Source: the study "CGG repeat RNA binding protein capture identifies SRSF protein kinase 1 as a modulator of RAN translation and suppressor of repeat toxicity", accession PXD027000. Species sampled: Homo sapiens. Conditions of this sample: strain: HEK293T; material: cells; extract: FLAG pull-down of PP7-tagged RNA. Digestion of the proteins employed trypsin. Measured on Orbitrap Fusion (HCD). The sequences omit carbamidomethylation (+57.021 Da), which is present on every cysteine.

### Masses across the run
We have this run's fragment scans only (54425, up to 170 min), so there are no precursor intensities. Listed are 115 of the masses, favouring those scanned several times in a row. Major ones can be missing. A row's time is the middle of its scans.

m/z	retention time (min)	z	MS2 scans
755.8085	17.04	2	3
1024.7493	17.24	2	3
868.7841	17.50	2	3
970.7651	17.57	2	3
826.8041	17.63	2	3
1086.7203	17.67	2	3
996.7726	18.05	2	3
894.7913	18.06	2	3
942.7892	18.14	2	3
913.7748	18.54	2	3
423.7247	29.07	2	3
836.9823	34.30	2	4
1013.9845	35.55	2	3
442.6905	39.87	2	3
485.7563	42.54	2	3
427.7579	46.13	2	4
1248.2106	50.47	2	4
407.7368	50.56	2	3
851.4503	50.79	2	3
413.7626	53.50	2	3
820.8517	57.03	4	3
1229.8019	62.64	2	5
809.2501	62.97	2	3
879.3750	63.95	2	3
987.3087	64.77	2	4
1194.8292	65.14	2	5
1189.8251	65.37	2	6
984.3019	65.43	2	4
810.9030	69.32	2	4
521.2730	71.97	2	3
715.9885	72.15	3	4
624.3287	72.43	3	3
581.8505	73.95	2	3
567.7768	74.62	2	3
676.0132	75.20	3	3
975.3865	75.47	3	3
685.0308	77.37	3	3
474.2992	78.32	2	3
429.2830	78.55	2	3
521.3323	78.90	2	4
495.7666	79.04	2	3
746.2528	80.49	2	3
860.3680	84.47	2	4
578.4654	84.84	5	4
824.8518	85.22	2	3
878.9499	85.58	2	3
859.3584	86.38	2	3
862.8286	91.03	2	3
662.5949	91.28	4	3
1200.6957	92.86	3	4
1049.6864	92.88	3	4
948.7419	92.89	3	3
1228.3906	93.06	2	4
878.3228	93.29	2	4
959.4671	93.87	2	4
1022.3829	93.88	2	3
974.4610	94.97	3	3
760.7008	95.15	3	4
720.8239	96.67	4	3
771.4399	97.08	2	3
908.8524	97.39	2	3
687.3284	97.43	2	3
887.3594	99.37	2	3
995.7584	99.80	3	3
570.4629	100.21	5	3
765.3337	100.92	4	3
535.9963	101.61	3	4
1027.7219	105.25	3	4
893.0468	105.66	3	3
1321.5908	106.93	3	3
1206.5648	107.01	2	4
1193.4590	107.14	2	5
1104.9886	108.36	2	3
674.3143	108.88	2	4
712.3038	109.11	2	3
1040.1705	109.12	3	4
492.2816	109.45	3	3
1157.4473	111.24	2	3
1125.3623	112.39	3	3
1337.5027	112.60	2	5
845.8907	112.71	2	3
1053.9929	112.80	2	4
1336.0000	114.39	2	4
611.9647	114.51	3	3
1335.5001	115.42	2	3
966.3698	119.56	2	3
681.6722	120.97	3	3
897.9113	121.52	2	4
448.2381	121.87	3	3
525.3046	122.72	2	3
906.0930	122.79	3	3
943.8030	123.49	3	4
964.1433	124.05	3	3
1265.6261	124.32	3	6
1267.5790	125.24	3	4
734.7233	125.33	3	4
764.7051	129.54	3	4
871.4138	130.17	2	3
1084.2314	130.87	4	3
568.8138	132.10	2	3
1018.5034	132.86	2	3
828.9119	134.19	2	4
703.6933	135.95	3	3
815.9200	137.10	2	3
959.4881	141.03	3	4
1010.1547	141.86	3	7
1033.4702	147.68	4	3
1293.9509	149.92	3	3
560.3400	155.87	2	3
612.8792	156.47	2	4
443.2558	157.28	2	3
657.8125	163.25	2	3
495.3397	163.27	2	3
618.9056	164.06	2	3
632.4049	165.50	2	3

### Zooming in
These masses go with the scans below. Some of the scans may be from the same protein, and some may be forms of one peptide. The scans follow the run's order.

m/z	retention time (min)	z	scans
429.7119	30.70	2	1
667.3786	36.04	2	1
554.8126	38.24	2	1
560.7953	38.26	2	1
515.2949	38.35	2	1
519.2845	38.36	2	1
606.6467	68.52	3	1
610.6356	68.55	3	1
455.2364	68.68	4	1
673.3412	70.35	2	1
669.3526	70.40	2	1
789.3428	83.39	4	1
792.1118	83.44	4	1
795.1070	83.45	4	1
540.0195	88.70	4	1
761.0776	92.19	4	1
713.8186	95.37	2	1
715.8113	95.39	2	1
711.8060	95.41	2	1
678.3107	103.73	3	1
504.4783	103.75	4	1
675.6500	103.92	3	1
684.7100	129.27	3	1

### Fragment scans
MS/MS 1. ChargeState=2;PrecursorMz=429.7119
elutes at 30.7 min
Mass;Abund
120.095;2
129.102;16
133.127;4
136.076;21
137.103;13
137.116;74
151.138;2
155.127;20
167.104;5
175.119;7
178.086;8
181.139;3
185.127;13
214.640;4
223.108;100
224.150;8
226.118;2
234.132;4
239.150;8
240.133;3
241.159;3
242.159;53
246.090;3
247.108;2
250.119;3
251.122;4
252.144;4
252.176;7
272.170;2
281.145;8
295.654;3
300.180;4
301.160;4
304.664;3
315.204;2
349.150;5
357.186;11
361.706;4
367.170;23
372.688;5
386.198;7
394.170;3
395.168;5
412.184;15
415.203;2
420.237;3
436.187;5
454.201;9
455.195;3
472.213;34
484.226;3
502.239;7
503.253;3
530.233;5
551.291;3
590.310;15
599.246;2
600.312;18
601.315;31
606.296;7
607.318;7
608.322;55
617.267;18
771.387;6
Best candidate: SYK[Label:13C(6)15N(2)]DDSK[Label:13C(6)15N(2)] (firm)
Ions assigned: 155.13 y1 +K[Label:13C(6)15N(2)], 242.16 y2 +S, 357.19 y3 +D, 472.21 y4 +D, 608.32 y5 +K[Label:13C(6)15N(2)], 304.66 y5 2+, 771.39 y6 +Y, 386.20 y6 2+, 502.24 b4, 617.27 b5 +D, 137.12 y1-H2O, 224.15 y2-H2O, 454.20 y4-H2O, 590.31 y5-H2O, 484.23 b4-H2O, 223.11 a2, 252.14 int K[Label:13C(6)15N(2)]D, 300.18 int YK[Label:13C(6)15N(2)], 367.17 int K[Label:13C(6)15N(2)]DD, 530.23 int YK[Label:13C(6)15N(2)]DD, 136.08 imm. Y

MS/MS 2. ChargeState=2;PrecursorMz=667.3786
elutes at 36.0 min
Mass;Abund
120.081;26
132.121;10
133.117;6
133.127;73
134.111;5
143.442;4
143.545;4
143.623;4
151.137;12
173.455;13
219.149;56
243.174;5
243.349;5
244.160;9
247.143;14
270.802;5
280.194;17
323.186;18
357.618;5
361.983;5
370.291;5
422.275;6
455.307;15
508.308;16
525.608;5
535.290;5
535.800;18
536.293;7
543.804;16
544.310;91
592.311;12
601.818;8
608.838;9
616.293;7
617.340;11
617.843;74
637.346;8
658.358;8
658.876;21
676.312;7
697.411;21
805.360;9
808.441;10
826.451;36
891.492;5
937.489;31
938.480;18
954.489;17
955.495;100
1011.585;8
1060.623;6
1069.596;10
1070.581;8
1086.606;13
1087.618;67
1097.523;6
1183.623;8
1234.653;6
Best candidate: VFK[Label:2H(4)]EENQK[Label:2H(4)]GDK[Label:2H(4)] (firm)
Ions assigned: 151.14 y1 +K[Label:2H(4)], 323.19 y3 +GD, 455.31 y4 +K[Label:2H(4)], 697.41 y6 +NQ, 826.45 y7 +E, 955.50 y8 +E, 1087.62 y9 +K[Label:2H(4)], 544.31 y9 2+, 617.84 y10 2+ +F, 247.14 b2 +VF, 508.31 b4 +K[Label:2H(4)]E, 637.35 b5 +E, 1011.59 b8 +NQK[Label:2H(4)], 1183.62 b10 +GD, 592.31 b10 2+, 133.13 y1-H2O, 134.11 y1-NH3, 808.44 y7-H2O, 937.49 y8-H2O, 938.48 y8-NH3, 1069.60 y9-H2O, 1070.58 y9-NH3, 535.80 y9-NH3 2+, 608.84 y10-H2O 2+, 219.15 a2, 658.88 precursor-NH3 2+, 280.19 int FK[Label:2H(4)], 120.08 imm. F

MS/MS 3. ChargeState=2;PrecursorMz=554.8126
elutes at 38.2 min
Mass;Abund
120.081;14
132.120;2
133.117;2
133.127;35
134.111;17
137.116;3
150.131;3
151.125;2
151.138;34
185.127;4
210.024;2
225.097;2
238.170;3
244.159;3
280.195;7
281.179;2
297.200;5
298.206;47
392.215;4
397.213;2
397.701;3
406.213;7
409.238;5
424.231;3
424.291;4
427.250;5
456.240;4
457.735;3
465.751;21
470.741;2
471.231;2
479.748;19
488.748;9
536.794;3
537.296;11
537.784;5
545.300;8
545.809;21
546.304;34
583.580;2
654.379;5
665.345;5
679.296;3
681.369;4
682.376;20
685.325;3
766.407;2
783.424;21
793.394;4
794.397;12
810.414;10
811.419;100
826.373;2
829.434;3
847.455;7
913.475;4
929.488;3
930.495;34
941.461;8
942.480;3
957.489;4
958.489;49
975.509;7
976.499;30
Best candidate: K[Label:2H(4)]ER[Label:13C(6)]EEEFK[Label:2H(4)] (firm)
Ions assigned: 151.14 y1 +K[Label:2H(4)], 298.21 y2 +F, 427.25 y3 +E, 847.46 y6 +R[Label:13C(6)]EE, 424.23 y6 2+, 976.50 y7 +E, 488.75 y7 2+, 424.29 b3 +K[Label:2H(4)]ER[Label:13C(6)], 682.38 b5 +EE, 811.42 b6 +E, 406.21 b6 2+, 958.49 b7 +F, 479.75 b7 2+, 133.13 y1-H2O, 134.11 y1-NH3, 280.20 y2-H2O, 281.18 y2-NH3, 409.24 y3-H2O, 244.16 b2-H2O, 665.35 b5-NH3, 794.40 b6-NH3, 397.70 b6-NH3 2+, 941.46 b7-NH3, 470.74 b7-H2O 2+, 471.23 b7-NH3 2+, 654.38 a5, 783.42 a6, 930.50 a7, 545.81 precursor-H2O 2+, 546.30 precursor-NH3 2+, 120.08 imm. F

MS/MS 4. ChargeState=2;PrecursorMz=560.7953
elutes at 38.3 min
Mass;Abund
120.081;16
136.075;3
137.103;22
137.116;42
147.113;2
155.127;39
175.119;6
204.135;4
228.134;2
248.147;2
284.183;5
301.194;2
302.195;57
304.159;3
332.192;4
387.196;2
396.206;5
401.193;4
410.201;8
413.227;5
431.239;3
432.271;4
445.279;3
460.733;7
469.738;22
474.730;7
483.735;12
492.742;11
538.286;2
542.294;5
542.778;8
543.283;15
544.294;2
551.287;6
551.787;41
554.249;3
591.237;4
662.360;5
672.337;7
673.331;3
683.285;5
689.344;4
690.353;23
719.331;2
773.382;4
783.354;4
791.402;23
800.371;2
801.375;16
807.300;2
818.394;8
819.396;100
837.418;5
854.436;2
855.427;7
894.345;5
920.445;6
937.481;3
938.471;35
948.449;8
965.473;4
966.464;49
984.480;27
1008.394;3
Best candidate: K[Label:13C(6)15N(2)]ER[Label:13C(6)15N(4)]EEEFK[Label:13C(6)15N(2)] (firm)
Ions assigned: 155.13 y1 +K[Label:13C(6)15N(2)], 302.20 y2 +F, 431.24 y3 +E, 855.43 y6 +R[Label:13C(6)15N(4)]EE, 984.48 y7 +E, 492.74 y7 2+, 432.27 b3 +K[Label:13C(6)15N(2)]ER[Label:13C(6)15N(4)], 690.35 b5 +EE, 819.40 b6 +E, 410.20 b6 2+, 966.46 b7 +F, 483.74 b7 2+, 137.12 y1-H2O, 284.18 y2-H2O, 413.23 y3-H2O, 837.42 y6-H2O, 248.15 b2-H2O, 672.34 b5-H2O, 673.33 b5-NH3, 401.19 b6-H2O 2+, 948.45 b7-H2O, 474.73 b7-H2O 2+, 662.36 a5, 791.40 a6, 938.47 a7, 551.79 precursor-H2O 2+, 120.08 imm. F

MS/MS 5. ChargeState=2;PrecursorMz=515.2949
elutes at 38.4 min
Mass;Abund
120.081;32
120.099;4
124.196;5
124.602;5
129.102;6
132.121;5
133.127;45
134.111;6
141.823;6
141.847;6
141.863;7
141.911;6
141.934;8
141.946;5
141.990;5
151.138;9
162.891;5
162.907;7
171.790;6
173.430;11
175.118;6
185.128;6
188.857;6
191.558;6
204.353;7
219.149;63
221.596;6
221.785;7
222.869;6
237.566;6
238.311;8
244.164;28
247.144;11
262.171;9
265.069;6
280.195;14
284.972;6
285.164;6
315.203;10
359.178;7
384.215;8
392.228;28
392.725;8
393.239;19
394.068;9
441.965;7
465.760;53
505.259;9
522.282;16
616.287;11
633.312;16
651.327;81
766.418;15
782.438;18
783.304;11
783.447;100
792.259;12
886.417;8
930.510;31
Compared with scan 2, the neutral mass is about 304.17 Da lighter. The peaks in common include that scan's b2 and y1. Moved by the same mass, divided by the ion's charge: that scan's y6 to 393.24 (y3 here), y7 to 522.28 (y4 here), y8 to 651.33 (y5 here), y9 to 783.45 (y6 here), y9 2+ to 392.23 (y6 2+ here).
Best candidate: VFK[Label:2H(4)]EENQK[Label:2H(4)] (firm)
Ions assigned: 151.14 y1 +K[Label:2H(4)], 393.24 y3 +NQ, 522.28 y4 +E, 651.33 y5 +E, 783.45 y6 +K[Label:2H(4)], 392.23 y6 2+, 930.51 y7 +F, 465.76 y7 2+, 247.14 b2 +VF, 133.13 y1-H2O, 134.11 y1-NH3, 262.17 y2-NH3, 505.26 y4-NH3, 633.31 y5-H2O, 766.42 y6-NH3, 219.15 a2, 280.20 int FK[Label:2H(4)], 120.08 imm. F

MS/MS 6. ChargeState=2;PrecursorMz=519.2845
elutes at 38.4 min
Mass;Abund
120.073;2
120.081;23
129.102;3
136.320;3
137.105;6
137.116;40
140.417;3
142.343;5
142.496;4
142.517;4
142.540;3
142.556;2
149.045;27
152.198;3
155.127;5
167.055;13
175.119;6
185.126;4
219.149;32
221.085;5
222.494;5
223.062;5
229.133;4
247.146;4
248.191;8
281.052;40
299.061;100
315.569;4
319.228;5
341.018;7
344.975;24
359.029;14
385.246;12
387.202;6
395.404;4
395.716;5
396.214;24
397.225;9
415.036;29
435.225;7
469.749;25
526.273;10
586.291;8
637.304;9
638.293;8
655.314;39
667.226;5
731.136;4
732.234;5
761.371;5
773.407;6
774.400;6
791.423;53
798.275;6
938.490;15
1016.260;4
Against scan 5, the neutral mass is about 7.98 Da heavier. Recurring here: that scan's b2. Moved by the same mass, divided by the ion's charge: scan 5's y6 to 791.42, y6 2+ to 396.21, y7 to 938.49, y7 2+ to 469.75.
Best candidate: VFK[Label:13C(6)15N(2)]EENQK[Label:13C(6)15N(2)] (firm)
Ions assigned: 155.13 y1 +K[Label:13C(6)15N(2)], 397.23 y3 +NQ, 526.27 y4 +E, 655.31 y5 +E, 791.42 y6 +K[Label:13C(6)15N(2)], 396.21 y6 2+, 938.49 y7 +F, 469.75 y7 2+, 247.15 b2 +VF, 137.12 y1-H2O, 637.30 y5-H2O, 638.29 y5-NH3, 773.41 y6-H2O, 774.40 y6-NH3, 229.13 b2-H2O, 219.15 a2, 120.08 imm. F

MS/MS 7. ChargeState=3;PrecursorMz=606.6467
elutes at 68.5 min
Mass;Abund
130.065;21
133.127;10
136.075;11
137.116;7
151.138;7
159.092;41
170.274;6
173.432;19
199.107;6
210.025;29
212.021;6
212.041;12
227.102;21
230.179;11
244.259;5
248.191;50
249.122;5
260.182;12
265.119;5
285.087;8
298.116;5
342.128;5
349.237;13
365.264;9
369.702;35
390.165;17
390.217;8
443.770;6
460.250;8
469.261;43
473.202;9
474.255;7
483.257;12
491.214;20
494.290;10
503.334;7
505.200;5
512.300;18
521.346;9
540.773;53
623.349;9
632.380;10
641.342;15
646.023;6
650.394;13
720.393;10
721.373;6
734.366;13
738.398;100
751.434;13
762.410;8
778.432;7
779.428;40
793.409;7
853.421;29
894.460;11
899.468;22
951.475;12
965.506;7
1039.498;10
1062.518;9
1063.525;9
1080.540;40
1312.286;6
Best candidate: R[Label:13C(6)]PK[Label:2H(4)]EEEWDPEYTPK[Label:2H(4)] (firm)
Ions assigned: 151.14 y1 +K[Label:2H(4)], 248.19 y2 +P, 349.24 y3 +T, 512.30 y4 +Y, 641.34 y5 +E, 738.40 y6 +P, 369.70 y6 2+, 853.42 y7 +D, 1039.50 y8 +W, 260.18 b2 +R[Label:13C(6)]P, 521.35 b4 +K[Label:2H(4)]E, 650.39 b5 +E, 779.43 b6 +E, 390.22 b6 2+, 965.51 b7 +W, 483.26 b7 2+, 1080.54 b8 +D, 540.77 b8 2+, 133.13 y1-H2O, 230.18 y2-H2O, 494.29 y4-H2O, 720.39 y6-H2O, 721.37 y6-NH3, 503.33 b4-H2O, 632.38 b5-H2O, 762.41 b6-NH3, 474.26 b7-H2O 2+, 1062.52 b8-H2O, 751.43 a6, 199.11 int TP, 227.10 int PE, 265.12 int YT, 342.13 int DPE, 390.17 int PEY, 491.21 int PEYT, 136.08 imm. Y, 159.09 imm. W, 1063.53 b8-H2O isotope

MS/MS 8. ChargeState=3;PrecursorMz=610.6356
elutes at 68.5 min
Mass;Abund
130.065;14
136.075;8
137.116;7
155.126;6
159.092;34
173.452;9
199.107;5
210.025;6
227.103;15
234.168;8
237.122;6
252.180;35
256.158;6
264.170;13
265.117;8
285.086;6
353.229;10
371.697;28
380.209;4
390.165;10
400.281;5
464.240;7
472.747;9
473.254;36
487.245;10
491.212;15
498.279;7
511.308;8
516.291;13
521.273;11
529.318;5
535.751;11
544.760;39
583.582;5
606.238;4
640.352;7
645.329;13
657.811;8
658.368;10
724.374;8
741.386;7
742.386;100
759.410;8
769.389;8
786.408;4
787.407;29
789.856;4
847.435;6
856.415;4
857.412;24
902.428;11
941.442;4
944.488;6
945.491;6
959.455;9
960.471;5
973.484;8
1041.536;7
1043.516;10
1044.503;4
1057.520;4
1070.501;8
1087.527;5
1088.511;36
Best candidate: R[Label:13C(6)15N(4)]PK[Label:13C(6)15N(2)]EEEWDPEYTPK[Label:13C(6)15N(2)] (firm)
Ions assigned: 155.13 y1 +K[Label:13C(6)15N(2)], 252.18 y2 +P, 353.23 y3 +T, 516.29 y4 +Y, 645.33 y5 +E, 742.39 y6 +P, 371.70 y6 2+, 857.41 y7 +D, 264.17 b2 +R[Label:13C(6)15N(4)]P, 400.28 b3 +K[Label:13C(6)15N(2)], 529.32 b4 +E, 658.37 b5 +E, 787.41 b6 +E, 973.48 b7 +W, 487.25 b7 2+, 1088.51 b8 +D, 544.76 b8 2+, 657.81 b10 2+ +PE, 789.86 b12 2+ +YT, 137.12 y1-H2O, 234.17 y2-H2O, 498.28 y4-H2O, 724.37 y6-H2O, 511.31 b4-H2O, 256.16 b4-H2O 2+, 640.35 b5-H2O, 769.39 b6-H2O, 1070.50 b8-H2O, 535.75 b8-H2O 2+, 759.41 a6, 945.49 a7, 199.11 int TP, 227.10 int PE, 237.12 int YT-CO, 265.12 int YT, 390.17 int PEY, 491.21 int PEYT, 136.08 imm. Y, 159.09 imm. W

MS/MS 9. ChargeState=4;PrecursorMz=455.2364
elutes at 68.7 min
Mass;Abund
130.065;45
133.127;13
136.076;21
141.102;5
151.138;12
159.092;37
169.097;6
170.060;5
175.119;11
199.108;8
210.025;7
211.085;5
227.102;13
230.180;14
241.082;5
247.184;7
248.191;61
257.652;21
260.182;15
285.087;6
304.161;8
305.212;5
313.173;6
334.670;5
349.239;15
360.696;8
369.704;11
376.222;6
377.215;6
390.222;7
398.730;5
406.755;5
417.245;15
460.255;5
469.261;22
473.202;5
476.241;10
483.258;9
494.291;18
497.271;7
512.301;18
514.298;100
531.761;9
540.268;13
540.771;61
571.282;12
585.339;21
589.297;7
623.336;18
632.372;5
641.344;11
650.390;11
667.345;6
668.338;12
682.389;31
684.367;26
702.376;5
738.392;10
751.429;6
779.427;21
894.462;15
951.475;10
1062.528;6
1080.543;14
The same neutral mass as scan 7, in a different charge state and at about the same time. The peaks in common include that scan's b8 2+, y1, y2, y3, y4, y5, y6 and y6 2+.
Best candidate: R[Label:13C(6)]PK[Label:2H(4)]EEEWDPEYTPK[Label:2H(4)] (firm)
Ions assigned: 151.14 y1 +K[Label:2H(4)], 248.19 y2 +P, 349.24 y3 +T, 512.30 y4 +Y, 641.34 y5 +E, 738.39 y6 +P, 369.70 y6 2+, 260.18 b2 +R[Label:13C(6)]P, 650.39 b5 +K[Label:2H(4)]EE, 779.43 b6 +E, 390.22 b6 2+, 483.26 b7 2+ +W, 1080.54 b8 +D, 540.77 b8 2+, 589.30 b9 2+ +P, 133.13 y1-H2O, 230.18 y2-H2O, 494.29 y4-H2O, 623.34 y5-H2O, 360.70 y6-H2O 2+, 632.37 b5-H2O, 1062.53 b8-H2O, 531.76 b8-H2O 2+, 751.43 a6, 199.11 int TP, 227.10 int PE, 136.08 imm. Y, 159.09 imm. W

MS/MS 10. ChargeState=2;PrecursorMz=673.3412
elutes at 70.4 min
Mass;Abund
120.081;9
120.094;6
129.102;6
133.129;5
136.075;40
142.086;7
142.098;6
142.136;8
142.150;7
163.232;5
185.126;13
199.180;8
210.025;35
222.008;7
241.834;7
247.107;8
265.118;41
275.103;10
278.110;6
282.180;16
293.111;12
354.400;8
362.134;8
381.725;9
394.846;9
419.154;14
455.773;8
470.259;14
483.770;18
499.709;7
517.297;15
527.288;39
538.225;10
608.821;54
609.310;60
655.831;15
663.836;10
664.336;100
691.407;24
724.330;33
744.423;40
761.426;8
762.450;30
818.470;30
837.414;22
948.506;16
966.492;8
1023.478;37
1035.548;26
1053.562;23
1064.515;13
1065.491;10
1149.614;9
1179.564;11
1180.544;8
Best candidate: EYSGFAGVSR[Label:13C(6)15N(4)]PR[Label:13C(6)15N(4)] (firm)
Ions assigned: 185.13 y1 +R[Label:13C(6)15N(4)], 282.18 y2 +P, 691.41 y6, 762.45 y7 +A, 381.73 y7 2+, 483.77 y9 2+ +GF, 1053.56 y10 +S, 527.29 y10 2+, 608.82 y11 2+ +Y, 293.11 b2 +EY, 744.42 y7-H2O, 1035.55 y10-H2O, 275.10 b2-H2O, 362.13 b3-H2O, 419.15 b4-H2O, 265.12 a2, 664.34 precursor-H2O 2+, 120.08 imm. F, 136.08 imm. Y

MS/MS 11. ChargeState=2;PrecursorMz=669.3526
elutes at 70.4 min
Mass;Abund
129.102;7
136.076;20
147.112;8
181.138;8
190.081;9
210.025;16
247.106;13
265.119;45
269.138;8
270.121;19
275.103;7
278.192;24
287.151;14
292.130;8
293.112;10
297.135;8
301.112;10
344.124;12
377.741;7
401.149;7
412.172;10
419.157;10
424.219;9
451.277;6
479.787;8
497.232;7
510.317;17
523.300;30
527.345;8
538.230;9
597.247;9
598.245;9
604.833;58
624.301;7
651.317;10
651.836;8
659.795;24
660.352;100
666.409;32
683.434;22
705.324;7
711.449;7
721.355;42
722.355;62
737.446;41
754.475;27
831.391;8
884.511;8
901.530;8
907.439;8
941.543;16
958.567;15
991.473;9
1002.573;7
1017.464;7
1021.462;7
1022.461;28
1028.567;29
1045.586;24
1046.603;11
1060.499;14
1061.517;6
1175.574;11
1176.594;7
Relative to scan 10, this peptide measures about 7.98 Da lighter. Shared peaks include that scan's b2. Moved by the same mass, divided by the ion's charge: scan 10's y6 to 683.43, y7 to 754.48, y7 2+ to 377.74, y9 2+ to 479.79, y10 to 1045.59.
Best candidate: EYSGFAGVSR[Label:13C(6)]PR[Label:13C(6)] (firm)
Ions assigned: 181.14 y1 +R[Label:13C(6)], 278.19 y2 +P, 527.35 y4 +SR[Label:13C(6)], 683.43 y6 +GV, 754.48 y7 +A, 377.74 y7 2+, 901.53 y8 +F, 451.28 y8 2+, 958.57 y9 +G, 479.79 y9 2+, 1045.59 y10 +S, 523.30 y10 2+, 604.83 y11 2+ +Y, 293.11 b2 +EY, 1060.50 b10, 510.32 y4-NH3, 666.41 y6-NH3, 737.45 y7-NH3, 884.51 y8-NH3, 941.54 y9-NH3, 1028.57 y10-NH3, 275.10 b2-H2O, 419.16 b4-H2O, 265.12 a2, 660.35 precursor-H2O 2+, 292.13 int SGF, 136.08 imm. Y

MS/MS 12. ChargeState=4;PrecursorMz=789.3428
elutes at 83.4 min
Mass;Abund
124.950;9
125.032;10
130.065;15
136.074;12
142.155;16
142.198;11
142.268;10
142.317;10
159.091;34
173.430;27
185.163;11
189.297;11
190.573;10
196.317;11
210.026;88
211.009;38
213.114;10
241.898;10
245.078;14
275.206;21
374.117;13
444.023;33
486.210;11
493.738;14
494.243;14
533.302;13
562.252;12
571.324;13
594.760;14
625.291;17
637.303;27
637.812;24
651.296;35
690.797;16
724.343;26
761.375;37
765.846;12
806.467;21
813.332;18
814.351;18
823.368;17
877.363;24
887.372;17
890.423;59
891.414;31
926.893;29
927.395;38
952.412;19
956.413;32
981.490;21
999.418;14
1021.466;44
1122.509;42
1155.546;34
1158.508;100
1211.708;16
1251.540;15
Best candidate: WTHDKYQGDGIVEDEEETMENNEEKK with an M+1 precursor (fair); else WTHDKYQ[Deamidated]GDGIVEDEEETMENNEEKK (speculative)
Deamidation and a 13C precursor both add about 1 Da.
Ions assigned (top candidate): 275.21 y2 +KK, 533.30 y4 +EE, 761.38 y6 +NN, 890.42 y7 +E, 1021.47 y8 +M, 1122.51 y9 +T, 1251.54 y10 +E, 690.80 y11 2+ +E, 877.36 y14 2+ +EDE, 926.89 y15 2+ +V, 594.76 b10 2+, 651.30 b11 2+ +I, 887.37 b15 2+, 814.35 b6-NH3, 999.42 b8-NH3, 374.12 int EDE, 136.07 imm. Y, 159.09 imm. W, 927.40 y15 2+ isotope

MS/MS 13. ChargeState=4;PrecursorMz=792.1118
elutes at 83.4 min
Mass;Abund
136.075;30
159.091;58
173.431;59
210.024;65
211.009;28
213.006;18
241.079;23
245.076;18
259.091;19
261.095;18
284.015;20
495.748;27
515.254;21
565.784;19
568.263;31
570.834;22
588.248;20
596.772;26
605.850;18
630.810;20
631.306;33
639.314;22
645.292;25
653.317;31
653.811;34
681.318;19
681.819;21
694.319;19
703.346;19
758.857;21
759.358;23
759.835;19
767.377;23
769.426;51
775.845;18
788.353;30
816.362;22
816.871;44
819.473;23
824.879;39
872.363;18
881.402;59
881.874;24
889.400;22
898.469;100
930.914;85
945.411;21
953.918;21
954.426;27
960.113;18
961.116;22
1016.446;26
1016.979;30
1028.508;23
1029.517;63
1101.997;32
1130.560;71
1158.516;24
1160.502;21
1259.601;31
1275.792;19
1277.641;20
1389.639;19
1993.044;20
Best candidate: WTHDK[Label:2H(4)]YQGDGIVEDEEETMENNEEK[Label:2H(4)]K[Label:2H(4)] (firm)
Ions assigned: 769.43 y6, 898.47 y7 +E, 1029.52 y8 +M, 515.25 y8 2+, 1130.56 y9 +T, 565.78 y9 2+, 1259.60 y10 +E, 759.36 y12 2+ +EE, 816.87 y13 2+ +D, 930.91 y15 2+ +VE, 1102.00 y19 2+, 960.11 y24 3+, 568.26 b9 2+, 596.77 b10 2+ +G, 653.32 b11 2+ +I, 767.38 b13 2+ +VE, 824.88 b14 2+ +D, 889.40 b15 2+ +E, 953.92 b16 2+ +E, 872.36 y14-H2O 2+, 588.25 b10-NH3 2+, 694.32 b12-NH3 2+, 758.86 b13-NH3 2+, 816.36 b14-NH3 2+, 945.41 b16-NH3 2+, 245.08 int ED, 259.09 int EE, 136.08 imm. Y, 159.09 imm. W, 954.43 b16 2+ isotope

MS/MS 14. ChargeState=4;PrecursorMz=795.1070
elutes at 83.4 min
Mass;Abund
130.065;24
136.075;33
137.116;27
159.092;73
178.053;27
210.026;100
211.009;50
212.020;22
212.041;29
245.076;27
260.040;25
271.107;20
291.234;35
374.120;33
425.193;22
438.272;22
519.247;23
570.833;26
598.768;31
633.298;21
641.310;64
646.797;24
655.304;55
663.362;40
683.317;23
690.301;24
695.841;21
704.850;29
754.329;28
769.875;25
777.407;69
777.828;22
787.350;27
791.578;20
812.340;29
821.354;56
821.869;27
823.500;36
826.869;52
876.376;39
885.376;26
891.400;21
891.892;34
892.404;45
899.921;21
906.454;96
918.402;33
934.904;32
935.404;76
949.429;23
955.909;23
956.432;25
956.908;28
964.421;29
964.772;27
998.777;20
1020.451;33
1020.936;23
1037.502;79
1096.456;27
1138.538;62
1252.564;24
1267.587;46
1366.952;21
Best candidate: WTHDK[Label:13C(6)15N(2)]YQGDGIVEDEEETMENNEEK[Label:13C(6)15N(2)]K[Label:13C(6)15N(2)] (firm)
Ions assigned: 291.23 y2 +K[Label:13C(6)15N(2)]K[Label:13C(6)15N(2)], 663.36 y5 +NEE, 777.41 y6 +N, 906.45 y7 +E, 1037.50 y8 +M, 519.25 y8 2+, 1138.54 y9 +T, 1267.59 y10 +E, 885.38 y14 2+, 934.90 y15 2+ +V, 918.40 y23 3+, 425.19 b3 +WTH, 598.77 b10 2+, 655.30 b11 2+ +I, 704.85 b12 2+ +V, 826.87 b14 2+ +ED, 891.40 b15 2+ +E, 955.91 b16 2+ +E, 1020.45 b17 2+ +E, 137.12 y1-H2O, 690.30 y11-NH3 2+, 754.33 y12-H2O 2+, 812.34 y13-NH3 2+, 876.38 y14-H2O 2+, 949.43 b7-H2O, 646.80 b11-NH3 2+, 695.84 b12-H2O 2+, 245.08 int ED, 374.12 int EDE, 136.08 imm. Y, 159.09 imm. W

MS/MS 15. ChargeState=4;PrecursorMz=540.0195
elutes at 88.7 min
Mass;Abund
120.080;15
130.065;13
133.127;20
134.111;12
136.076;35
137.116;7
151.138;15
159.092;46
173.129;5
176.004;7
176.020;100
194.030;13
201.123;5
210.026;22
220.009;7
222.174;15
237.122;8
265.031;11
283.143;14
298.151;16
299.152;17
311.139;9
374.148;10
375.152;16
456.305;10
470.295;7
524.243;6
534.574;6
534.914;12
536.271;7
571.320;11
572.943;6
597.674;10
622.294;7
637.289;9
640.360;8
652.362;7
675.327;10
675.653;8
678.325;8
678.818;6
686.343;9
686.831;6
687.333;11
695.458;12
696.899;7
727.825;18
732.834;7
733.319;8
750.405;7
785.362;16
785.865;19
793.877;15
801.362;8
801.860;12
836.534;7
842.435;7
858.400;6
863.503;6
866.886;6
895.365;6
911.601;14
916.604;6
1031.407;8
Best candidate: K[Label:2H(4)]YFLHDDR[Label:13C(6)]DDGVDYWAK[Label:2H(4)] (firm)
Ions assigned: 151.14 y1 +K[Label:2H(4)], 222.17 y2 +A, 571.32 y4 +YW, 686.34 y5 +D, 842.44 y7 +GV, 675.33 y11 2+, 732.83 y12 2+ +D, 801.36 y13 2+ +H, 534.57 y13 3+, 675.65 y16 3+ +YFL, 686.83 b11 2+, 793.88 b13 2+ +VD, 133.13 y1-H2O, 134.11 y1-NH3, 678.33 b11-NH3 2+, 785.36 b13-NH3 2+, 866.89 b14-NH3 2+, 120.08 imm. F, 136.08 imm. Y, 159.09 imm. W, 785.87 b13-NH3 2+ isotope, 801.86 y13 2+ isotope

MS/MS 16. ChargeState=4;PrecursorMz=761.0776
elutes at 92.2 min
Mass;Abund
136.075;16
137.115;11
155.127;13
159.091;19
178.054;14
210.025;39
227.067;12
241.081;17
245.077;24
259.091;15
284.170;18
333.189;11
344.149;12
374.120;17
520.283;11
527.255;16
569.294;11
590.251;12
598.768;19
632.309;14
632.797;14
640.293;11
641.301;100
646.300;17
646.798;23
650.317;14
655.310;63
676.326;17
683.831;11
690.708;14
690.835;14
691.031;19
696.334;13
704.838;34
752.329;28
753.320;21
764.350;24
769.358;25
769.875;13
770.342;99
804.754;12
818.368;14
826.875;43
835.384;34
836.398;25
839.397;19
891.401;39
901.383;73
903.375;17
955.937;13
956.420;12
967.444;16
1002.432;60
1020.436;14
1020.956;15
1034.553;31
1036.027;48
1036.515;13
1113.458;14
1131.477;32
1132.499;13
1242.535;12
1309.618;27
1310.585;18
Compared with scan 14, the neutral mass is about 136.12 Da lighter. Recurring here: that scan's b10 2+, b11 2+, b12 2+, b14 2+, b15 2+ and b17 2+. Shifted by that mass: scan 14's y5 to 527.26 (y4 here), y6 to 641.30 (y5 here), y7 to 770.34 (y6 here), y8 to 901.38 (y7 here), y9 to 1002.43 (y8 here).
Best candidate: WTHDK[Label:13C(6)15N(2)]YQGDGIVEDEEETMENNEEK[Label:13C(6)15N(2)] (firm)
Ions assigned: 155.13 y1 +K[Label:13C(6)15N(2)], 284.17 y2 +E, 527.26 y4 +NE, 641.30 y5 +N, 770.34 y6 +E, 901.38 y7 +M, 1002.43 y8 +T, 1131.48 y9 +E, 676.33 b5, 839.40 b6 +Y, 967.44 b7 +Q, 598.77 b10 2+ +GDG, 1309.62 b11 +I, 655.31 b11 2+, 704.84 b12 2+ +V, 769.36 b13 2+ +E, 826.88 b14 2+ +D, 891.40 b15 2+ +E, 955.94 b16 2+ +E, 1020.44 b17 2+ +E, 137.12 y1-H2O, 752.33 y6-H2O, 753.32 y6-NH3, 1113.46 y9-H2O, 1242.54 y21-H2O 2+, 590.25 b10-NH3 2+, 646.30 b11-H2O 2+, 646.80 b11-NH3 2+, 696.33 b12-NH3 2+, 818.37 b14-NH3 2+, 227.07 int ED-H2O, 241.08 int EE-H2O, 245.08 int ED, 259.09 int EE, 374.12 int EDE, 136.08 imm. Y, 159.09 imm. W

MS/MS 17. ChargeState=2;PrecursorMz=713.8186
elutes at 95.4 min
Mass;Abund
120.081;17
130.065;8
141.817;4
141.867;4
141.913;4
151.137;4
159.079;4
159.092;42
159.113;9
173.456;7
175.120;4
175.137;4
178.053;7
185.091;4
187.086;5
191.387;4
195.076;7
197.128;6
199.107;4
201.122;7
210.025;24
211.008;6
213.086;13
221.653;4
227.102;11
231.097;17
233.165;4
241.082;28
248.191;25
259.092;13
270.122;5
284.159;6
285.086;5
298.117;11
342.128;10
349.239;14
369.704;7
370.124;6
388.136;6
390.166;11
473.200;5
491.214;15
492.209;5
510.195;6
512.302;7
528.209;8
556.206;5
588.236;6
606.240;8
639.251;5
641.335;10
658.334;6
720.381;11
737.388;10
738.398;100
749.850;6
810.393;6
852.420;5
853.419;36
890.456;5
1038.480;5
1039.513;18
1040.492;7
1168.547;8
Compared with scan 9, this peptide measures about 391.29 Da lighter. Shared peaks include scan 9's y1, y2, y3, y4, y6 and y6 2+. Shifted by that mass: scan 9's b5 to 259.09 (b2 here), b6 to 388.14 (b3 here).
Best candidate: EEEWDPEYTPK[Label:2H(4)] (firm)
Ions assigned: 151.14 y1 +K[Label:2H(4)], 248.19 y2 +P, 349.24 y3 +T, 512.30 y4 +Y, 738.40 y6 +PE, 369.70 y6 2+, 853.42 y7 +D, 1039.51 y8 +W, 1168.55 y9 +E, 259.09 b2 +EE, 388.14 b3 +E, 720.38 y6-H2O, 241.08 b2-H2O, 370.12 b3-H2O, 556.21 b4-H2O, 231.10 a2, 185.09 int DP-CO, 199.11 int TP, 213.09 int DP, 227.10 int PE, 342.13 int DPE, 390.17 int PEY, 491.21 int PEYT, 528.21 int EWDP, 159.09 imm. W

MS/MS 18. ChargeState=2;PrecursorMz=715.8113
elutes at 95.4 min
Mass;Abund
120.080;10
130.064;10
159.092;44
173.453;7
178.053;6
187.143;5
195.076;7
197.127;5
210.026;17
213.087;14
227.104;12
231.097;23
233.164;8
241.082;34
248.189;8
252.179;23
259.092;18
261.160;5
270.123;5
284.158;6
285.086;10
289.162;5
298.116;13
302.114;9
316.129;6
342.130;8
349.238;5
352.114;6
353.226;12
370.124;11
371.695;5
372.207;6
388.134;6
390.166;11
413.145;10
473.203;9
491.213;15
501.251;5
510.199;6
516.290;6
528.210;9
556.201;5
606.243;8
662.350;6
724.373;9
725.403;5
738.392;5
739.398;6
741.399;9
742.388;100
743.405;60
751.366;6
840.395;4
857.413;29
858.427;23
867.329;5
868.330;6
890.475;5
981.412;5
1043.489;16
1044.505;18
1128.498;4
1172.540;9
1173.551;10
Compared with scan 17, this peptide measures about 3.99 Da heavier. Recurring here: scan 17's b2 and b3. Shifted by that mass, divided by the ion's charge: that scan's y2 to 252.18, y3 to 353.23, y4 to 516.29, y6 to 742.39, y6 2+ to 371.70.
Best candidate: EEEWDPEYTPK[Label:13C(6)15N(2)] (firm)
Ions assigned: 252.18 y2 +PK[Label:13C(6)15N(2)], 353.23 y3 +T, 516.29 y4 +Y, 742.39 y6 +PE, 371.70 y6 2+, 857.41 y7 +D, 1043.49 y8 +W, 1172.54 y9 +E, 259.09 b2 +EE, 388.13 b3 +E, 724.37 y6-H2O, 241.08 b2-H2O, 370.12 b3-H2O, 556.20 b4-H2O, 231.10 a2, 213.09 int DP, 227.10 int PE, 298.12 int EW-H2O, 302.11 int WD, 316.13 int EW, 342.13 int DPE, 390.17 int PEY, 491.21 int PEYT, 528.21 int EWDP, 159.09 imm. W, 1173.55 y9 isotope

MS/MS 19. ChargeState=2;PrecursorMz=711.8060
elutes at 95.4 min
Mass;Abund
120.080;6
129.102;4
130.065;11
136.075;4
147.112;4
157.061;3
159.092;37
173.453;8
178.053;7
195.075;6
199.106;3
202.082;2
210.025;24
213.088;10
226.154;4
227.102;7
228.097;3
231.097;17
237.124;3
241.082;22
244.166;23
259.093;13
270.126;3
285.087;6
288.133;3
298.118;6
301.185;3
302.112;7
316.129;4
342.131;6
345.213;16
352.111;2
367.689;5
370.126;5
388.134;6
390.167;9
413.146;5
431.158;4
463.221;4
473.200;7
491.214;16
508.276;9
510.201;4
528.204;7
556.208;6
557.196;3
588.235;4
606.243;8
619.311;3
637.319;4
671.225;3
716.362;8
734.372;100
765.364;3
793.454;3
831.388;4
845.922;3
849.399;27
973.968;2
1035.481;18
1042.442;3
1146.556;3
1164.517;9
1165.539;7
Against scan 17, this peptide measures about 4.03 Da lighter. Shared peaks include scan 17's b2 and b3. Shifted by that mass: that scan's y1 to 147.11, y2 to 244.17, y3 to 345.21, y4 to 508.28, y6 to 734.37.
Best candidate: EEEWDPEYTPK (firm)
Ions assigned: 147.11 y1 +K, 244.17 y2 +P, 345.21 y3 +T, 508.28 y4 +Y, 637.32 y5 +E, 734.37 y6 +P, 367.69 y6 2+, 849.40 y7 +D, 1035.48 y8 +W, 1164.52 y9 +E, 259.09 b2 +EE, 388.13 b3 +E, 129.10 y1-H2O, 226.15 y2-H2O, 619.31 y5-H2O, 716.36 y6-H2O, 831.39 y7-H2O, 241.08 b2-H2O, 370.13 b3-H2O, 556.21 b4-H2O, 671.23 b5-H2O, 231.10 a2, 199.11 int TP, 213.09 int DP, 227.10 int PE, 288.13 int EW-CO, 298.12 int EW-H2O, 302.11 int WD, 316.13 int EW, 342.13 int DPE, 390.17 int PEY, 413.15 int EWD-H2O, 431.16 int EWD, 491.21 int PEYT, 136.08 imm. Y, 159.09 imm. W

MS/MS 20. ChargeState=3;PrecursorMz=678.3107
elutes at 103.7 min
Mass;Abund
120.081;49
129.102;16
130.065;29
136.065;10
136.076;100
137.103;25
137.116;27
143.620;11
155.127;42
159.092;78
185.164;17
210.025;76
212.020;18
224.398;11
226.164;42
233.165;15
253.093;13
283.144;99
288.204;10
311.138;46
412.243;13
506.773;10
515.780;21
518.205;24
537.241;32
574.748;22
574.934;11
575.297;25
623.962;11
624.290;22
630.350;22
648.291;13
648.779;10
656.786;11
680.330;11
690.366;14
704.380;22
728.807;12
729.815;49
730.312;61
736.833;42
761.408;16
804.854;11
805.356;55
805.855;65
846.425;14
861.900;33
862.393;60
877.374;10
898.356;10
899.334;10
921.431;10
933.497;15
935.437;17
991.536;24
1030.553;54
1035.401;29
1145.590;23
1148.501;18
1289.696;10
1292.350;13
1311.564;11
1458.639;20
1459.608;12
Best candidate: YFLHDDR[Label:13C(6)15N(4)]DDGVDYWAK[Label:13C(6)15N(2)] (firm)
Ions assigned: 155.13 y1 +K[Label:13C(6)15N(2)], 226.16 y2 +A, 412.24 y3 +W, 575.30 y4 +Y, 846.43 y7 +GVD, 736.83 y12 2+, 805.36 y13 2+ +H, 537.24 y13 3+, 861.90 y14 2+ +L, 574.93 y14 3+, 935.44 y15 2+ +F, 311.14 b2 +YF, 1458.64 b12, 729.82 b12 2+, 137.12 y1-H2O, 283.14 a2, 253.09 int HD, 120.08 imm. F, 136.08 imm. Y, 159.09 imm. W, 730.31 b12 2+ isotope, 805.86 y13 2+ isotope

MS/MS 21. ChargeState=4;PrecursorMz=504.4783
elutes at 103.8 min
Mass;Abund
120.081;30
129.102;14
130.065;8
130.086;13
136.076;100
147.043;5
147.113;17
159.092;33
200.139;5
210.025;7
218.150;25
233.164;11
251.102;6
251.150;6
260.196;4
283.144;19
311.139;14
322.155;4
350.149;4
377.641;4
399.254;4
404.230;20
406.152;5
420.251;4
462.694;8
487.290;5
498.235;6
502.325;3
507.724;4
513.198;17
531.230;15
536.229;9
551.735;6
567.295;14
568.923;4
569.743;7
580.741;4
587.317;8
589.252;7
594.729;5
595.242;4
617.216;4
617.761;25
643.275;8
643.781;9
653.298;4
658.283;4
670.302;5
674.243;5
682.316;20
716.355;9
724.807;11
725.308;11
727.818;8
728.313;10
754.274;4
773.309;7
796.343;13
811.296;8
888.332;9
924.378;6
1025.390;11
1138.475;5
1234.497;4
Against scan 20, this peptide measures about 18.03 Da lighter. The peaks in common include scan 20's b2. Moved by the same mass, divided by the ion's charge: scan 20's y12 2+ to 727.82, y13 2+ to 796.34, y13 3+ to 531.23, y14 3+ to 568.92.
Best candidate: YFLHDDRDDGVDYWAK (firm)
Ions assigned: 147.11 y1 +K, 218.15 y2 +A, 404.23 y3 +W, 567.30 y4 +Y, 682.32 y5 +D, 670.30 y11 2+, 727.82 y12 2+ +D, 796.34 y13 2+ +H, 531.23 y13 3+, 568.92 y14 3+ +L, 311.14 b2 +YF, 589.25 b9 2+, 1234.50 b10 +G, 617.76 b10 2+, 724.81 b12 2+ +VD, 129.10 y1-H2O, 130.09 y1-NH3, 200.14 y2-H2O, 580.74 b9-NH3 2+, 658.28 b11-H2O 2+, 283.14 a2, 251.15 int LH, 322.16 int YW-CO, 350.15 int YW, 120.08 imm. F, 136.08 imm. Y, 159.09 imm. W, 725.31 b12 2+ isotope, 728.31 y12 2+ isotope

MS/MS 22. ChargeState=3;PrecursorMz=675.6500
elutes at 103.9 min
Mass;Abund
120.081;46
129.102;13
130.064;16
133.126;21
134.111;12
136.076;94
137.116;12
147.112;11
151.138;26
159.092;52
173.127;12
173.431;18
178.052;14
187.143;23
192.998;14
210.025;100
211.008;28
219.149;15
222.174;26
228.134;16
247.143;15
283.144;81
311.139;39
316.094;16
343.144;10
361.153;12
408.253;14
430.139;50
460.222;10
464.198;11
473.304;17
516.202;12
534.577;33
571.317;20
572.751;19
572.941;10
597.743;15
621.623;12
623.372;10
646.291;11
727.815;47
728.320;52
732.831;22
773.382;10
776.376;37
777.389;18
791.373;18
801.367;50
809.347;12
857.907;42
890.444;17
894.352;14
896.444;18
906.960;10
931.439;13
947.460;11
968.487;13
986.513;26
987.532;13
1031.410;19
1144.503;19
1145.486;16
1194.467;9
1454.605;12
Against scan 15, this peptide measures about 132.12 Da lighter. Recurring here: that scan's y1, y2, y4, y12 2+, y13 2+ and y13 3+. Moved by the same mass, divided by the ion's charge: scan 15's b13 2+ to 727.82 (b12 2+ here).
Best candidate: YFLHDDR[Label:13C(6)]DDGVDYWAK[Label:2H(4)] (firm)
Ions assigned: 151.14 y1 +K[Label:2H(4)], 222.17 y2 +A, 408.25 y3 +W, 571.32 y4 +Y, 732.83 y12 2+, 801.37 y13 2+ +H, 534.58 y13 3+, 857.91 y14 2+ +L, 931.44 y15 2+ +F, 311.14 b2 +YF, 727.82 b12 2+, 809.35 b13 2+ +Y, 133.13 y1-H2O, 134.11 y1-NH3, 283.14 a2, 120.08 imm. F, 136.08 imm. Y, 159.09 imm. W, 728.32 b12 2+ isotope

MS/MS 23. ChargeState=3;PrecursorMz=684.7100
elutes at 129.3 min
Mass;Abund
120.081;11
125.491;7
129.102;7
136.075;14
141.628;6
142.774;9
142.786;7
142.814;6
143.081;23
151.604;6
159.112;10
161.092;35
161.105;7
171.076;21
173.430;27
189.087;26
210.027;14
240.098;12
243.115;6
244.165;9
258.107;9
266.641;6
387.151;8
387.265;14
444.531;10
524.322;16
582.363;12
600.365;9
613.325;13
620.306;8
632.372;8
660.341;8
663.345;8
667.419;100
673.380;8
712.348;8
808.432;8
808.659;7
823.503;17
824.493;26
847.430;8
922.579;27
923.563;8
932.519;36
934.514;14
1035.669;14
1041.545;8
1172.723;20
Best candidate: STSESFIQHIVSLVHHVK[Label:2H(4)] (good)
Ions assigned: 387.27 y3 +HVK[Label:2H(4)], 524.32 y4 +H, 823.50 y7 +SLV, 922.58 y8 +V, 1035.67 y9 +I, 1172.72 y10 +H, 824.49 y14 2+, 932.52 y16 2+ +SE, 189.09 b2 +ST, 171.08 b2-H2O, 258.11 b3-H2O, 387.15 b4-H2O, 161.09 a2, 120.08 imm. F

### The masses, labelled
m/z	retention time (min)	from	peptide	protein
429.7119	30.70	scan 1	SYK[Label:13C(6)15N(2)]DDSK[Label:13C(6)15N(2)]	BCLAF1
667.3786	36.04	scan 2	VFK[Label:2H(4)]EENQK[Label:2H(4)]GDK[Label:2H(4)]	BCLAF1
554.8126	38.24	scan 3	K[Label:2H(4)]ER[Label:13C(6)]EEEFK[Label:2H(4)]	BCLAF1
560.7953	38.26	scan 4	K[Label:13C(6)15N(2)]ER[Label:13C(6)15N(4)]EEEFK[Label:13C(6)15N(2)]	BCLAF1
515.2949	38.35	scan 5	VFK[Label:2H(4)]EENQK[Label:2H(4)]	BCLAF1
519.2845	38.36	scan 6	VFK[Label:13C(6)15N(2)]EENQK[Label:13C(6)15N(2)]	BCLAF1
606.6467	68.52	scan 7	R[Label:13C(6)]PK[Label:2H(4)]EEEWDPEYTPK[Label:2H(4)]	BCLAF1
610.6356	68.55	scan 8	R[Label:13C(6)15N(4)]PK[Label:13C(6)15N(2)]EEEWDPEYTPK[Label:13C(6)15N(2)]	BCLAF1
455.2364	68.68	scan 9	R[Label:13C(6)]PK[Label:2H(4)]EEEWDPEYTPK[Label:2H(4)]	BCLAF1
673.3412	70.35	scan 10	EYSGFAGVSR[Label:13C(6)15N(4)]PR[Label:13C(6)15N(4)]	BCLAF1
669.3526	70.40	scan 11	EYSGFAGVSR[Label:13C(6)]PR[Label:13C(6)]	BCLAF1
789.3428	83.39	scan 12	WTHDKYQGDGIVEDEEETMENNEEKK with an M+1 precursor (uncertain)	BCLAF1
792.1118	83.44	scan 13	WTHDK[Label:2H(4)]YQGDGIVEDEEETMENNEEK[Label:2H(4)]K[Label:2H(4)]	BCLAF1
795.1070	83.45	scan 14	WTHDK[Label:13C(6)15N(2)]YQGDGIVEDEEETMENNEEK[Label:13C(6)15N(2)]K[Label:13C(6)15N(2)]	BCLAF1
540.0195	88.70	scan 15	K[Label:2H(4)]YFLHDDR[Label:13C(6)]DDGVDYWAK[Label:2H(4)]	BCLAF1
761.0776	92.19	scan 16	WTHDK[Label:13C(6)15N(2)]YQGDGIVEDEEETMENNEEK[Label:13C(6)15N(2)]	BCLAF1
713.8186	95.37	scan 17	EEEWDPEYTPK[Label:2H(4)]	BCLAF1 (or a close relative)
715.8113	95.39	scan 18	EEEWDPEYTPK[Label:13C(6)15N(2)]	BCLAF1 (or a close relative)
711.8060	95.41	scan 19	EEEWDPEYTPK	BCLAF1 (or a close relative)
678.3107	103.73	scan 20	YFLHDDR[Label:13C(6)15N(4)]DDGVDYWAK[Label:13C(6)15N(2)]	BCLAF1
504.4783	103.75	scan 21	YFLHDDRDDGVDYWAK	BCLAF1
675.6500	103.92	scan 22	YFLHDDR[Label:13C(6)]DDGVDYWAK[Label:2H(4)]	BCLAF1
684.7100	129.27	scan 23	STSESFIQHIVSLVHHVK[Label:2H(4)]	BCLAF1

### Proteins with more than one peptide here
- Scans 1, 2, 3, 4, 5, 6, 7, 8, 9, 10, 11, 12, 13, 14, 15, 16, 17, 18, 19, 20, 21, 22 and 23: 12 peptides of Bcl-2-associated transcription factor 1 (BCLAF1, Q9NYF8). These scans cover residues 600-617, 674-684, 735-741, 771-778, 785-796, 829-842, 845-861 and 887-912 of its 920 residues. 1 of the peptides could also come from a close relative.